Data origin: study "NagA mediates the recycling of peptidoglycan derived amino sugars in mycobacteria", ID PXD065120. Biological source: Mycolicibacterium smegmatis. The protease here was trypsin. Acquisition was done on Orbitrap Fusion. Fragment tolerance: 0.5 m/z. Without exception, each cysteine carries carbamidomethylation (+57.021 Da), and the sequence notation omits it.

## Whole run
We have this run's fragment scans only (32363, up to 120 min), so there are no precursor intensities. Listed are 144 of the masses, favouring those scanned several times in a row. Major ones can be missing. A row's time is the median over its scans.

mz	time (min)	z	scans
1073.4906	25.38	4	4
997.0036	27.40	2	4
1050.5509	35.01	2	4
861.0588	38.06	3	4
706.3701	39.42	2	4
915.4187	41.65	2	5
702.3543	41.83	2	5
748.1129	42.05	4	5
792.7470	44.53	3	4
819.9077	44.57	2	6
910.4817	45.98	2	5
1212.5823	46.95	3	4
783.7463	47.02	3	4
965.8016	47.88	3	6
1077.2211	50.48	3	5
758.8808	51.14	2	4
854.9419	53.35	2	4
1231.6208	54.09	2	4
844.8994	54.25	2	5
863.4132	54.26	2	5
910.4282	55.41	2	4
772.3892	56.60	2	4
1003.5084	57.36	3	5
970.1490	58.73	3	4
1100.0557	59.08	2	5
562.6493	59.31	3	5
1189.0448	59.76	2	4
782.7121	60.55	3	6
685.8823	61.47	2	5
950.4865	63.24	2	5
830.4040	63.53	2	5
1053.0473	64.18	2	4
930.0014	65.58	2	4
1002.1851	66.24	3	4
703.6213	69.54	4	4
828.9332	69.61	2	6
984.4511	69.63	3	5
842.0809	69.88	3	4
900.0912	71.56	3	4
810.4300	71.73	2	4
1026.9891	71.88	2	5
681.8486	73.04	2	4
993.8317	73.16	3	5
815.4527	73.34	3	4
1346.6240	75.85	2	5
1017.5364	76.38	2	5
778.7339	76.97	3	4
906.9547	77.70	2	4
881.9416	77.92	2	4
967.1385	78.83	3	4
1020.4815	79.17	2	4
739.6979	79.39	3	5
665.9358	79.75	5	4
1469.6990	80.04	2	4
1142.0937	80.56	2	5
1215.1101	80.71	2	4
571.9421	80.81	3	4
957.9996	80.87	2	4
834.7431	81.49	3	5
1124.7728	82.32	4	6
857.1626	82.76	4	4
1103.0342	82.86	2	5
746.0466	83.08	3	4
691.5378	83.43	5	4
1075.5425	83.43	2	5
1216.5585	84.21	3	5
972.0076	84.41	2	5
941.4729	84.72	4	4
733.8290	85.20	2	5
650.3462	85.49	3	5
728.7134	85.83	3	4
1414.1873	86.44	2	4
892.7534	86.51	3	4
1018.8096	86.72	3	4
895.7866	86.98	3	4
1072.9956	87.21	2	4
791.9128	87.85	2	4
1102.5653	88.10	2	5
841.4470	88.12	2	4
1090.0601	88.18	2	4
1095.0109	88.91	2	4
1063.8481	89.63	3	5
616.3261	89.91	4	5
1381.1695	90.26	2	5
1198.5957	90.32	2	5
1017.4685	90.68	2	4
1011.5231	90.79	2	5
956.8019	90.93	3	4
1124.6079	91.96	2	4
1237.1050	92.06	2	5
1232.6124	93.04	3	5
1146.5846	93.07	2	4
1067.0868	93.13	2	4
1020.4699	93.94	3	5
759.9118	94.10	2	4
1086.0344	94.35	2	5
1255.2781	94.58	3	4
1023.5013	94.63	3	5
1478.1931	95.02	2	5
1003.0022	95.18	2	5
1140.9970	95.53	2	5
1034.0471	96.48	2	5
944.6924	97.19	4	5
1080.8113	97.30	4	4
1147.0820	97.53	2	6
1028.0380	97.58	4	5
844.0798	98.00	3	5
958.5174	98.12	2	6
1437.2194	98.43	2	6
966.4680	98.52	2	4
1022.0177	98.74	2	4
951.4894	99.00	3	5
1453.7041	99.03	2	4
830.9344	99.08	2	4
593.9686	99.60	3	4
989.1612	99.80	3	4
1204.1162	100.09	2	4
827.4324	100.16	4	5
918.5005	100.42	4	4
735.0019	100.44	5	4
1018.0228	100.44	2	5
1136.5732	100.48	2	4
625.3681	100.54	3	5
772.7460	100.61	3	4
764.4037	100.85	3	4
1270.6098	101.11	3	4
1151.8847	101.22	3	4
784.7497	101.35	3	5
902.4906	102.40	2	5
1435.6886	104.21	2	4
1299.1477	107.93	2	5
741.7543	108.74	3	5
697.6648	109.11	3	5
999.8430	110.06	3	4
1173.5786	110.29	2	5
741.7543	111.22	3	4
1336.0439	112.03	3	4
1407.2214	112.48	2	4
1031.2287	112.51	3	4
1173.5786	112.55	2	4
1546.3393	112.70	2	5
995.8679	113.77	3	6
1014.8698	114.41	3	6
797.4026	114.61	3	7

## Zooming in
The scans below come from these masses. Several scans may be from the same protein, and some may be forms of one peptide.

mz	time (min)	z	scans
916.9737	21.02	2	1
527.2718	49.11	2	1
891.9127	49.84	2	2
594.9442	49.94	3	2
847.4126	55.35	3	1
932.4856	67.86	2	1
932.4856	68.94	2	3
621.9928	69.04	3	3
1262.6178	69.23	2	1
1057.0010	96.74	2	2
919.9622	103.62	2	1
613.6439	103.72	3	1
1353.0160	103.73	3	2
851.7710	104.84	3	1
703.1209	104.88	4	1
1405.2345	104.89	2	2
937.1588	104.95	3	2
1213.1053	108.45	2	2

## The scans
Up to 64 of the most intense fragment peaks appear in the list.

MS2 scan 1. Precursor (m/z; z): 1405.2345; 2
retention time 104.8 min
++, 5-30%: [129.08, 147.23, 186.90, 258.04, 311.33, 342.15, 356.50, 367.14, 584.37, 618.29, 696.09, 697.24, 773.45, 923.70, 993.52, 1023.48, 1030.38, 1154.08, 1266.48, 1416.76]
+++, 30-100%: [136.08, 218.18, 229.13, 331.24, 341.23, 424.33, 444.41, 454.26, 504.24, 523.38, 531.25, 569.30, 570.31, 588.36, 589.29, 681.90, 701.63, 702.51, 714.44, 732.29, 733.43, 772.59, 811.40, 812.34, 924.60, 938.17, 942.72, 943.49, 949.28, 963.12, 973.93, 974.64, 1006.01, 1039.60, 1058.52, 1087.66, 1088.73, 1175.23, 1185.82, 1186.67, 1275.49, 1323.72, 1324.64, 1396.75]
Identified fragments: y1 +K 147.23, y2 +A 218.18, y3 +L 331.24, y4 +L 444.41, y5 +S 531.25, y6 +G 588.36, y7 +L 701.63, y8 +A 772.59, y10 +GI 942.72, y13 +GAD 1185.82, y23++ 1154.08, y26++ +GGE 1275.49, b5 504.24, b7 +LD 732.29, b9 +LE 974.64, b10 +I 1087.66, b11 +V 1186.67, b12 +H 1323.72, y1-H2O 129.08, y26-H2O++ 1266.48, b7-H2O 714.44, y7 iso1 702.51, b7 iso1 733.43, y8 iso1 773.45, b12 iso1 1324.64
Top candidate: YPGGELDLEIVHATEGADGIALGSLLAK, probability 99%
Protein: Citrate synthase (gltA, A0R417)

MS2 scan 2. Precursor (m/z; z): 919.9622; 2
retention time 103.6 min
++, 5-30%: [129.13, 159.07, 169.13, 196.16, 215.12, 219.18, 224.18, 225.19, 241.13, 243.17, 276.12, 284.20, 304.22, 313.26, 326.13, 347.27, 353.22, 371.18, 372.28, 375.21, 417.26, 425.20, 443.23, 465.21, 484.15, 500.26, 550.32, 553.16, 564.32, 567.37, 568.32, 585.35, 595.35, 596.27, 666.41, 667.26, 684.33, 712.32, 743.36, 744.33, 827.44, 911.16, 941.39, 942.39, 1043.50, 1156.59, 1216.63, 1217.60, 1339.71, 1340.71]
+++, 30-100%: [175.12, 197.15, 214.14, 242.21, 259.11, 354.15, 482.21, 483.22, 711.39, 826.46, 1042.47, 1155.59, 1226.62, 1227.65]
Identified fragments: y1 +R 175.12, y2 +E 304.22, y3 +I 417.26, y4 +F 564.32, y5 +F 711.39, y6 +D 826.46, y7 +D 941.39, y8 +T 1042.47, y9 +L 1155.59, y10 +A 1226.62, y11 +I 1339.71, b2 +QL 242.21, b3 +E 371.18, b4 +E 500.26, b6 +IA 684.33, b2-H2O 224.18, b2-NH3 225.19, b3-H2O 353.22, b3-NH3 354.15, b4-H2O 482.21, b5-H2O 595.35, b5-NH3 596.27, b6-H2O 666.41, a2 214.14, a5 585.35, precursor-H2O++ 911.16, y5 iso1 712.32, y6 iso1 827.44, y7 iso1 942.39, y8 iso1 1043.50, y9 iso1 1156.59, y10 iso1 1227.65, y11 iso1 1340.71
Top candidate: QLEEIALTDDFFIER, probability 99%
Protein: Citrate synthase (gltA, A0R417)

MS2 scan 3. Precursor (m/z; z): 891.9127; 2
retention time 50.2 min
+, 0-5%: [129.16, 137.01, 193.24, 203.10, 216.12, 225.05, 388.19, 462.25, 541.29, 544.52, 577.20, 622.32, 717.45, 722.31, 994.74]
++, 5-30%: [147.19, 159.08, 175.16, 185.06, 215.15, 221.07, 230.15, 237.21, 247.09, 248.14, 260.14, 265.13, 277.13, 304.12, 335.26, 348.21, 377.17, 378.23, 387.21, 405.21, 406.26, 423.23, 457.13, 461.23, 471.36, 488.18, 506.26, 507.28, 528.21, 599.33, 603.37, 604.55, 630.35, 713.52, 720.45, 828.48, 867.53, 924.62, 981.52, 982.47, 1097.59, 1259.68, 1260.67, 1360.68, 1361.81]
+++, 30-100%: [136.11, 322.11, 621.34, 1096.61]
Identified fragments: y1 +K 147.19, y2 +T 248.14, y3 +S 335.26, y4 +A 406.26, y5 +T 507.28, y6 +N 621.34, y7 +V 720.45, y8 +F 867.53, y9 +G 924.62, y10 +G 981.52, y11 +D 1096.61, y12 +Y 1259.68, y12++ 630.35, y13 +T 1360.68, b2 +TG 159.08, b3 +Y 322.11, b4 +T 423.23, y1-H2O 129.16, y2-H2O 230.15, y6-H2O 603.37, b3-H2O 304.12, b4-H2O 405.21, b5-H2O 506.26, imm(Y) 136.11, y6 iso1 622.32, y10 iso1 982.47, y11 iso1 1097.59, y12 iso1 1260.67, y13 iso1 1361.81
Top candidate: TGYTTYDGGFVNTASTK, probability 99%
Protein: Citrate synthase (gltA, A0R417)

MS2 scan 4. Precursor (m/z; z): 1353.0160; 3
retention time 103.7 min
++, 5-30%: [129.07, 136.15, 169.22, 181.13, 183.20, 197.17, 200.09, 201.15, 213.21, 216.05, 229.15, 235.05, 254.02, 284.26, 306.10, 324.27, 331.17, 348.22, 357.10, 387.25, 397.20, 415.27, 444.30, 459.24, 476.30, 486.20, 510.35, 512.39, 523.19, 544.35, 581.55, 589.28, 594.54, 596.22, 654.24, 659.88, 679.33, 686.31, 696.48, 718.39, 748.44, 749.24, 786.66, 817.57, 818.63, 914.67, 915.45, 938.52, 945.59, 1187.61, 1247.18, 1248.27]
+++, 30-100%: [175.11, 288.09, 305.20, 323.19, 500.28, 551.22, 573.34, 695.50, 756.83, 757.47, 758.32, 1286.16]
Identified fragments: y1 +R 175.11, y2 +I 288.09, y4 +ST 476.30, y5 +L 589.28, y6 +E 718.39, y8 +QV 945.59, y10++ +NK 594.54, y13++ +PLD 756.83, y16++ +SLD 914.67, b3 +NAH 323.19, b5 +PM 551.22, b13++ 659.88, b14++ +A 695.50, y4-NH3 459.24, b3-H2O 305.20, a5 523.19, y10 or b12-NH3 1187.61, imm(Y) 136.15
Top candidate: NAHPMPVLSSAVNALSAYYQDSLDPLDNKQVELSTIR, probability 90%
Protein: Citrate synthase (gltA, A0R417)

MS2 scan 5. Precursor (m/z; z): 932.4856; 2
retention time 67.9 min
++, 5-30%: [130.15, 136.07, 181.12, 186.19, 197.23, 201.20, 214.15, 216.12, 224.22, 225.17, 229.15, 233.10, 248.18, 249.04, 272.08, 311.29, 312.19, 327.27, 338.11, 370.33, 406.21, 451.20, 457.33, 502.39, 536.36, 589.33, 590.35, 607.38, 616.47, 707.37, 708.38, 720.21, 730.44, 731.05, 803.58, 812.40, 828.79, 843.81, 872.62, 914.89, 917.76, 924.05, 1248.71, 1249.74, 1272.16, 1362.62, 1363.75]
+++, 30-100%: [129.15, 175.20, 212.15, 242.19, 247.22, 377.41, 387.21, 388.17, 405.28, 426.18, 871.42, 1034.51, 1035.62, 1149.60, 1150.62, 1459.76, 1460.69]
Identified fragments: y1 +R 175.20, y2 +Y 338.11, y3 +I 451.20, y5 +GV 607.38, y6 +T 708.38, y7 +Y 871.42, y8 +Y 1034.51, y9 +D 1149.60, y10 +V 1248.71, y11 +N 1362.62, y12 +P 1459.76, y12++ 730.44, b2 +KL 242.19, b3 +Y 405.28, b4 +P 502.39, b5 +N 616.47, b12++ 707.37, y5-H2O 589.33, b2-H2O 224.22, b3-H2O 387.21, b7-H2O 812.40, a2 214.15, a3 377.41, imm(Y) 136.07, b3 iso1 406.21, y7 iso1 872.62, y10 iso1 1249.74, y11 iso1 1363.75, y12 iso1 1460.69
Top candidate: KLYPNVDYYTGVIYR, probability 99%
Protein: Citrate synthase (gltA, A0R417)

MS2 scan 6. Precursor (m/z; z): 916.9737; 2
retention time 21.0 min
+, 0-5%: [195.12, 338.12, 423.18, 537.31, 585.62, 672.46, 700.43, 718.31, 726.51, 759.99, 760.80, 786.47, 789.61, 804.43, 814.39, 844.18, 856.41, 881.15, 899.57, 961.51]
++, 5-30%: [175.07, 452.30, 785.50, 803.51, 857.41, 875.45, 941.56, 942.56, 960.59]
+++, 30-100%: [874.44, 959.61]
Identified fragments: no ion series assigned
Top candidate: unassigned

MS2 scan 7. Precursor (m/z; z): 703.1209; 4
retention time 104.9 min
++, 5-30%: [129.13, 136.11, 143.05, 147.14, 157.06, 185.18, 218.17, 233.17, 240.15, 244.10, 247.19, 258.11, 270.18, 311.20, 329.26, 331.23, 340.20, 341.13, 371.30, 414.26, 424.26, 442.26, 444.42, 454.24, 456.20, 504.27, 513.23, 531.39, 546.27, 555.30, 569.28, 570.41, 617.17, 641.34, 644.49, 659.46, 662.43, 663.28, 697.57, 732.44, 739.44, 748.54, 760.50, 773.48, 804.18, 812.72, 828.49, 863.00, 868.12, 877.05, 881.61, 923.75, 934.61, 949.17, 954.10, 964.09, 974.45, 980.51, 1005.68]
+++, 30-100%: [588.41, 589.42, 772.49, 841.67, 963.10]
Same neutral mass as scan 1, in a different charge state and at about the same time. Shared peaks include that scan's b9, y1, y2, y3, y4, y5, y6 and y8.
Identified fragments: y1 +K 147.14, y2 +A 218.17, y3 +L 331.23, y4 +L 444.42, y5 +S 531.39, y6 +G 588.41, y8 +AL 772.49, b5 504.27, b9 974.45, b12++ +IVH 662.43, b14++ +AT 748.54, b16++ +EG 841.67, b17++ +A 877.05, b18++ +D 934.61, b19++ +G 963.10, y1-H2O 129.13, y5-H2O 513.23, b14-H2O++ 739.44, b17-H2O++ 868.12, b19-H2O++ 954.10, a2 233.17, imm(Y) 136.11, y6 iso1 589.42, y8 iso1 773.48
Top candidate: YPGGELDLEIVHATEGADGIALGSLLAK, probability 99%
Protein: Citrate synthase (gltA, A0R417)

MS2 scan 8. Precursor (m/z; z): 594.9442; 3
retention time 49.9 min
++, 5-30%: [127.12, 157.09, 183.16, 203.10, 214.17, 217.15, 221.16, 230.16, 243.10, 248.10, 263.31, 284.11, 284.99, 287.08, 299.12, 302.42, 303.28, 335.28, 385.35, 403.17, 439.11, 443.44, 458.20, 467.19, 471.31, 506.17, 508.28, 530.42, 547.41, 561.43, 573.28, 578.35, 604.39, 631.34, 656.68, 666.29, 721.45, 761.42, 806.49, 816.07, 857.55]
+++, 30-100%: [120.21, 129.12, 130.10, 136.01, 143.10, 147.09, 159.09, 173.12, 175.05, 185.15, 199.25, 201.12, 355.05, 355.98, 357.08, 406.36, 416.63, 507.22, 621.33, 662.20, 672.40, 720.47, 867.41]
The same neutral mass as scan 3, in a different charge state and at about the same time. Shared peaks include scan 3's y1, y2, y3, y4, y5, y6, y7 and y8.
Identified fragments: y1 +K 147.09, y2 +T 248.10, y3 +S 335.28, y4 +A 406.36, y5 +T 507.22, y6 +N 621.33, y7 +V 720.47, y8 +F 867.41, b2 +TG 159.09, y1-H2O 129.12, y2-H2O 230.16, y6-NH3 604.39, b5-H2O 506.17, imm(F) 120.21, imm(Y) 136.01, y7 iso1 721.45
Top candidate: TGYTTYDGGFVNTASTK, probability 99%
Protein: Citrate synthase (gltA, A0R417)

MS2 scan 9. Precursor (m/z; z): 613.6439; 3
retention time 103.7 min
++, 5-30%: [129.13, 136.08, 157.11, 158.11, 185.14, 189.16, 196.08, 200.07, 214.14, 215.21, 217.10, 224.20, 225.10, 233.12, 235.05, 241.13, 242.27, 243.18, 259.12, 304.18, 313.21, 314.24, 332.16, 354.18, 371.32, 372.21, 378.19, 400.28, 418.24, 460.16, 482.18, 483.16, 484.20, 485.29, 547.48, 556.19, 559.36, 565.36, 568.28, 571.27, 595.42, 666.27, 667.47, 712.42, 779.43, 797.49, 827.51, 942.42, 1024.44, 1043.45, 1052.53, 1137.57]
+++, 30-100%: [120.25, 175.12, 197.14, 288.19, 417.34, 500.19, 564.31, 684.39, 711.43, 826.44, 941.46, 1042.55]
The same neutral mass as scan 2, in a different charge state and at about the same time. The peaks in common include that scan's y1, y2, y3, y4, y5, y6, y7 and y8.
Identified fragments: y1 +R 175.12, y2 +E 304.18, y3 +I 417.34, y4 +F 564.31, y5 +F 711.43, y6 +D 826.44, y7 +D 941.46, y8 +T 1042.55, b2 +QL 242.27, b3 +E 371.32, b4 +E 500.19, b6 +IA 684.39, b7 +L 797.49, y1-H2O 157.11, y3-NH3 400.28, y9-H2O 1137.57, b2-H2O 224.20, b3-NH3 354.18, b5-H2O 595.42, b7-H2O 779.43, a2 214.14, imm(F) 120.25, y3 iso1 418.24, y4 iso1 565.36, y5 iso1 712.42, y6 iso1 827.51, y7 iso1 942.42, y8 iso1 1043.45
Top candidate: QLEEIALTDDFFIER, probability 99%
Protein: Citrate synthase (gltA, A0R417)

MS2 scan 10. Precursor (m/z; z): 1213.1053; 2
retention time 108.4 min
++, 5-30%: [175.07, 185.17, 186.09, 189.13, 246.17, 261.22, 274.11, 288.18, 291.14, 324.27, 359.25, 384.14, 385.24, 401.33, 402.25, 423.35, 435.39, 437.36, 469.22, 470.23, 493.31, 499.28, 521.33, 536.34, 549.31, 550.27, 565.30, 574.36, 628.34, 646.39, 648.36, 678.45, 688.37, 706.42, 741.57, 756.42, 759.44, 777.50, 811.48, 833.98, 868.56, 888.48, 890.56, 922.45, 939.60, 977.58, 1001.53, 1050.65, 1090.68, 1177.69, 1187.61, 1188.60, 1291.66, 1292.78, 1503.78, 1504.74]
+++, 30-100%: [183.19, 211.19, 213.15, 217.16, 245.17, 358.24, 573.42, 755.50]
Identified fragments: y1 +R 175.07, y2 +L 288.18, y3 +F 435.39, y4 +N 549.31, y5 +E 678.45, y6 +V 777.50, y7 +L 890.56, y8 +S 977.58, y9 +L 1090.68, y10 +S 1177.69, y11 +N 1291.66, y13 +PD 1503.78, y14++ +Y 833.98, b2 +SE 217.16, b3 +G 274.11, b4 +Q 402.25, b5 +P 499.28, b7 +FL 759.44, b8 +Y 922.45, b4-H2O 384.14, b6-H2O 628.34, b9-H2O 1001.53, a2 189.13, b6 or y11++ 646.39, y4 iso1 550.27, y11 iso1 1292.78, y13 iso1 1504.74
Top candidate: SEGQPFLYPDNSLSLVENFLR, probability 99%
Protein: Citrate synthase (gltA, A0R417)

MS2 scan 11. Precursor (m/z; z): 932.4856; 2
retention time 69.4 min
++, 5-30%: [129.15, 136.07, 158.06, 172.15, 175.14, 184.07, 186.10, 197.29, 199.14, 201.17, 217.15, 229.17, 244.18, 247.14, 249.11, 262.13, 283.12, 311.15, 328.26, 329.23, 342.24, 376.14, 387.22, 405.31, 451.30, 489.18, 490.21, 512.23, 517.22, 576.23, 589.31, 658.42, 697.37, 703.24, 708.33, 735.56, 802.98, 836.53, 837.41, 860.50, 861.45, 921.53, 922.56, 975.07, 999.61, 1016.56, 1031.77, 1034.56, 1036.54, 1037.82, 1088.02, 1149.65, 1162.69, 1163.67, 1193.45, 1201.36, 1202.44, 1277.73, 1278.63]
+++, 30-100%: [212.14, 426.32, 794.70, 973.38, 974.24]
Identified fragments: no ion series assigned
Top candidate: none found

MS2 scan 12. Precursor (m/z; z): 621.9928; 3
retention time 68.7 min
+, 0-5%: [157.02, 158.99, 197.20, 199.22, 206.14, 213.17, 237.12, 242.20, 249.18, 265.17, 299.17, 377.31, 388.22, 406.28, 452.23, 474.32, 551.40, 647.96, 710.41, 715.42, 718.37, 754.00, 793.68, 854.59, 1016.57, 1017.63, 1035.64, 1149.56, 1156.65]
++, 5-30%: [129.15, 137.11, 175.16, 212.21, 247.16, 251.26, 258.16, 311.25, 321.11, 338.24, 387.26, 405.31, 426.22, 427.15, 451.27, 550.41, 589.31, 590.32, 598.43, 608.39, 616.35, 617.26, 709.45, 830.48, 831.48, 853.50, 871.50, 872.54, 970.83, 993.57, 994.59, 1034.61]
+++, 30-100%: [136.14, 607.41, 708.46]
Same neutral mass as scan 5, in a different charge state. The peaks in common include that scan's y1, y2, y3, y5, y6, y7, y8 and y9.
Identified fragments: y1 +R 175.16, y2 +Y 338.24, y3 +I 451.27, y4 +V 550.41, y5 +G 607.41, y6 +T 708.46, y7 +Y 871.50, y8 +Y 1034.61, y9 +D 1149.56, b2 +KL 242.20, b3 +Y 405.31, b5 +PN 616.35, b6 +V 715.42, b7 +D 830.48, b8 +Y 993.57, b9 +Y 1156.65, y2-NH3 321.11, y5-H2O 589.31, y7-H2O 853.50, y8-H2O 1016.57, b3-H2O 387.26, b5-H2O 598.43, a3 377.31, a4 474.32, imm(Y) 136.14, b3 iso1 406.28, y3 iso1 452.23, y4 iso1 551.40, y5-H2O iso1 590.32, y5 iso1 608.39, y6 iso1 709.45, b7 iso1 831.48, y7-H2O iso1 854.59, y7 iso1 872.54, b8 iso1 994.59, y8 iso1 1035.64
Top candidate: KLYPNVDYYTGVIYR, probability 99%
Protein: Citrate synthase (gltA, A0R417)

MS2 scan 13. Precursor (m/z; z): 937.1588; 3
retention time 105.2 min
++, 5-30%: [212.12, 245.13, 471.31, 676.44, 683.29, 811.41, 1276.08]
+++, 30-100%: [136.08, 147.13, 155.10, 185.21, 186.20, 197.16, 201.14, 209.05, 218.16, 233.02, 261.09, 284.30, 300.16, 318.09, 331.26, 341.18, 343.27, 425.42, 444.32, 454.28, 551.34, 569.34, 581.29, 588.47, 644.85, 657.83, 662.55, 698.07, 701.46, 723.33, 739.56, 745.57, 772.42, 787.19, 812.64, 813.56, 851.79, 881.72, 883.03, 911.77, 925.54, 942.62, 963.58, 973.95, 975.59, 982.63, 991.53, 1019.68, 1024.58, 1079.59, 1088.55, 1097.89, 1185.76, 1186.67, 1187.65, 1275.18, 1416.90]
Same neutral mass as scan 7, in a different charge state and at about the same time. Recurring here: scan 7's b12++, y1, y2, y3, y4, y6 and y8.
Identified fragments: y1 +K 147.13, y2 +A 218.16, y3 +L 331.26, y4 +L 444.32, y6 +GS 588.47, y7 +L 701.46, y8 +A 772.42, y10 +GI 942.62, y13 +GAD 1185.76, y14++ +E 657.83, y26++ 1275.18, y27+++ +P 883.03, b2 +YP 261.09, b3 +G 318.09, b11 1186.67, b12++ +H 662.55, b13++ +A 698.07, b20++ 1019.68, b3-H2O 300.16, imm(Y) 136.08, b11 iso1 1187.65
Top candidate: YPGGELDLEIVHATEGADGIALGSLLAK, probability 99%
Protein: Citrate synthase (gltA, A0R417)

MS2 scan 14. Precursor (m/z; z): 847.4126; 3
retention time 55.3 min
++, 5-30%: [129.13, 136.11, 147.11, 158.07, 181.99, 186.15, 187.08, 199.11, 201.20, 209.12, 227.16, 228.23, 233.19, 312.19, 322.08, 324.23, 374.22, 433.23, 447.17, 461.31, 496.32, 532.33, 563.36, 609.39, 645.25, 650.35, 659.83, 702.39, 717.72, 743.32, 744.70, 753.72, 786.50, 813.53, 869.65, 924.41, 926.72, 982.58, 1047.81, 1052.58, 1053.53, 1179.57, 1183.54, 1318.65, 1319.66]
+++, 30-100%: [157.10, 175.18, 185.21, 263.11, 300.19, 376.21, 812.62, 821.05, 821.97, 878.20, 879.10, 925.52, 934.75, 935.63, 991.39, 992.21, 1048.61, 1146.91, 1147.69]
Identified fragments: y1 +R 175.18, y5 563.36, y6 +S 650.35, y8 +NC 924.41, y9 +Q 1052.58, y11 +HE 1318.65, y11++ 659.83, y15++ 878.20, y16++ +I 934.75, y17++ +L 991.39, y18++ +L 1047.81, b2 +AL 185.21, b3 +D 300.19, b4 +M[Oxidation] 447.17, b7 +LLI 786.50, b21++ 1183.54, a5 532.33, a2 or y1-H2O 157.10
Top candidate: ALDM[Oxidation]LLILHADHEQNCSTSTVR, probability 99%
Protein: Citrate synthase (gltA, A0R417)

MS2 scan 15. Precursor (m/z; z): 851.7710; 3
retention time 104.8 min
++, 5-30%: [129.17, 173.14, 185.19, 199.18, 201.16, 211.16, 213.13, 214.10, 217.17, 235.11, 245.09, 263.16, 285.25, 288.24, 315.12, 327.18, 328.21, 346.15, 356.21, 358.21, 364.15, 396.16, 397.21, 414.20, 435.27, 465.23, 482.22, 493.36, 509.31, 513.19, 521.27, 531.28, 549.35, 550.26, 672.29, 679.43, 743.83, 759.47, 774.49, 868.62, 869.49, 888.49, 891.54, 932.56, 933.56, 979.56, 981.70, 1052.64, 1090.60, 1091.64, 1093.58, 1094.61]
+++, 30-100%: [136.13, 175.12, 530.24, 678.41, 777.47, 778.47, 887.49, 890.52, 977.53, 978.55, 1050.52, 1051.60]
Compared with scan 10, this peptide measures about 128.10 Da heavier. Recurring here: that scan's y2, y3, y4, y5, y6, y7, y8 and y9. Moved by the same mass: that scan's b4 to 530.24 (b5 here), b7 to 887.49 (b8 here), b8 to 1050.52 (b9 here).
Identified fragments: y1 +R 175.12, y2 +L 288.24, y3 +F 435.27, y4 +N 549.35, y5 +E 678.41, y6 +V 777.47, y7 +L 890.52, y8 +S 977.53, y9 +L 1090.60, b3++ +KSE 173.14, b5 +GQ 530.24, b7 +PF 774.49, b8 +L 887.49, b9 +Y 1050.52, y6-H2O 759.47, b3-H2O 327.18, b5-NH3 513.19, imm(Y) 136.13, y4 iso1 550.26, y5 iso1 679.43, y6 iso1 778.47, b8 iso1 888.49, y7 iso1 891.54, y8 iso1 978.55, b9 iso1 1051.60
Top candidate: KSEGQPFLYPDNSLSLVENFLR, probability 99%
Protein: Citrate synthase (gltA, A0R417)

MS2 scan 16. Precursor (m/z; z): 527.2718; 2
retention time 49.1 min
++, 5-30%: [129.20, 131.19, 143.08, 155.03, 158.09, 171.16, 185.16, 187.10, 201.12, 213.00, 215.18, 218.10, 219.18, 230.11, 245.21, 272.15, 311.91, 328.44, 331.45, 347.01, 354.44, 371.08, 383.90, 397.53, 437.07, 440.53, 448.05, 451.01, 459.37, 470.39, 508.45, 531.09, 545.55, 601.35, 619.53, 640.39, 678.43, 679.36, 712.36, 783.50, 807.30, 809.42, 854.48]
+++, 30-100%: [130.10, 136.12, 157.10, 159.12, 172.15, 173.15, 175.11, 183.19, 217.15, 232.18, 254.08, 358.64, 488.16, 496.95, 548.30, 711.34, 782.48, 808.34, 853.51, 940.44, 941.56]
Identified fragments: y1 +R 175.11, y4 +PFE 548.30, y5 +Y 711.34, y6 +A 782.48, y7 +A 853.51, y8 +S 940.44, b2 +IS 201.12, b3 +A 272.15, y1-H2O 157.10, b2-H2O 183.19, b3-H2O 254.08, a2 173.15, imm(Y) 136.12, y5 iso1 712.36, y6 iso1 783.50, y7 iso1 854.48, y8 iso1 941.56
Top candidate: ISAAYPFER, probability 99%
Protein: Uncharacterized protein (MSMEI_5038, I7G6Z6)

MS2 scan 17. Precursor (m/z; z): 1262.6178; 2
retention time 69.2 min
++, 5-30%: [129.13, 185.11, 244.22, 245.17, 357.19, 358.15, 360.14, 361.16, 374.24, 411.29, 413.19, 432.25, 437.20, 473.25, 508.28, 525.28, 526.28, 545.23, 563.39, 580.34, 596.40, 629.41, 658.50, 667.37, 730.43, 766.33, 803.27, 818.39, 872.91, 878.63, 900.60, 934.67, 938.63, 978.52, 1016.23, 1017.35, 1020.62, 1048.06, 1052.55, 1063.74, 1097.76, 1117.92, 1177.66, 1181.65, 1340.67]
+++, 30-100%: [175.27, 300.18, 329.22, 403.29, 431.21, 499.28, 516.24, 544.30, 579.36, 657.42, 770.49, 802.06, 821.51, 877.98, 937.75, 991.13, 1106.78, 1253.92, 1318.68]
Relative to scan 14, the neutral mass is about 15.99 Da lighter. Shared peaks include scan 14's b3, y1, y5, y9, y11, y15++, y16++ and y17++. Moved by the same mass: that scan's b4 to 431.21, b7 to 770.49.
Identified fragments: y1 +R 175.27, y5 563.39, y9 1052.55, y10 +E 1181.65, y11 +H 1318.68, y14++ +HAD 821.51, y15++ +L 877.98, y16++ +I 934.67, y17++ +L 991.13, b2 +AL 185.11, b3 +D 300.18, b4 +M 431.21, b5 +L 544.30, b6 +L 657.42, b7 +I 770.49, b9 +LH 1020.62, y3-H2O 357.19, y3-NH3 358.15, b4-H2O 413.19, b5-H2O 526.28, a6 629.41, a10 1063.74, precursor-H2O++ 1253.92, b5 iso1 545.23, b6 iso1 658.50
Top candidate: ALDMLLILHADHEQNCSTSTVR, probability 99%
Protein: Citrate synthase (gltA, A0R417)

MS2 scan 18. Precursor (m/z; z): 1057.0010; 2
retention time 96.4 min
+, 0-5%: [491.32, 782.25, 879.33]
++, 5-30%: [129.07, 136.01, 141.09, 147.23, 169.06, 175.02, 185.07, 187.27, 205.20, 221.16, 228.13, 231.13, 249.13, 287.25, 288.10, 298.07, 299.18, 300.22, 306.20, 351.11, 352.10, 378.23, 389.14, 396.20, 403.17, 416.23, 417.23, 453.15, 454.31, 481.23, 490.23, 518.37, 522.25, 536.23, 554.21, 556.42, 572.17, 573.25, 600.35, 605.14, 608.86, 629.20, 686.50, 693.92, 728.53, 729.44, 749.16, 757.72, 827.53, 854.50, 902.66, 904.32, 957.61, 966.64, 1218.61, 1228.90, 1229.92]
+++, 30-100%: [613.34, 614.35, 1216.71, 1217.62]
Identified fragments: y1 +R 175.02, y5 613.34, y6 +D 728.53, y7 +V 827.53, y10 +PYE 1216.71, y10++ 608.86, b2 +M[Oxidation]T 249.13, b3 +F 396.20, b4 +G 453.15, b5 +F 600.35, b2-H2O 231.13, b3-H2O 378.23, b8-H2O 879.33, a2 221.16, a5 572.17, imm(Y) 136.01, y5 iso1 614.35, y10 iso1 1217.62
Top candidate: M[Oxidation]TFGFPAEPYEVDPEIVR, probability 99%
Protein: Citrate synthase (gltA, A0R417)

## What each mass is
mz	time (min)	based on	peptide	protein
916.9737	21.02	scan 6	unassigned	-
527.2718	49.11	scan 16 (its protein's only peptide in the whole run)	ISAAYPFER	Uncharacterized protein (I7G6Z6) (rests on one peptide)
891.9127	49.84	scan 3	TGYTTYDGGFVNTASTK	gltA
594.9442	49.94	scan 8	TGYTTYDGGFVNTASTK	gltA
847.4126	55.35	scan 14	ALDM[Oxidation]LLILHADHEQNCSTSTVR	gltA
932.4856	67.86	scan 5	KLYPNVDYYTGVIYR	gltA
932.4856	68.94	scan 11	unassigned	-
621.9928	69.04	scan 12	KLYPNVDYYTGVIYR	gltA
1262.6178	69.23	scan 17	ALDMLLILHADHEQNCSTSTVR	gltA
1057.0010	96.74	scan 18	M[Oxidation]TFGFPAEPYEVDPEIVR	gltA
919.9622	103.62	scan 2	QLEEIALTDDFFIER	gltA
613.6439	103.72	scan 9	QLEEIALTDDFFIER	gltA
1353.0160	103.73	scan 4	NAHPMPVLSSAVNALSAYYQDSLDPLDNKQVELSTIR	gltA
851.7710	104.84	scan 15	KSEGQPFLYPDNSLSLVENFLR	gltA
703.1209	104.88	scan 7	YPGGELDLEIVHATEGADGIALGSLLAK	gltA
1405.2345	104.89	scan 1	YPGGELDLEIVHATEGADGIALGSLLAK	gltA
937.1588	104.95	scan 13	YPGGELDLEIVHATEGADGIALGSLLAK	gltA
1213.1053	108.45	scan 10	SEGQPFLYPDNSLSLVENFLR	gltA

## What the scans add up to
- Scans 1, 2, 3, 4, 5, 7, 8, 9, 10, 12, 13, 14, 15, 17 and 18: 9 peptides of Citrate synthase (gltA, A0R417). These scans cover residues 16-60, 134-170, 185-246 and 349-378 of its 434 residues.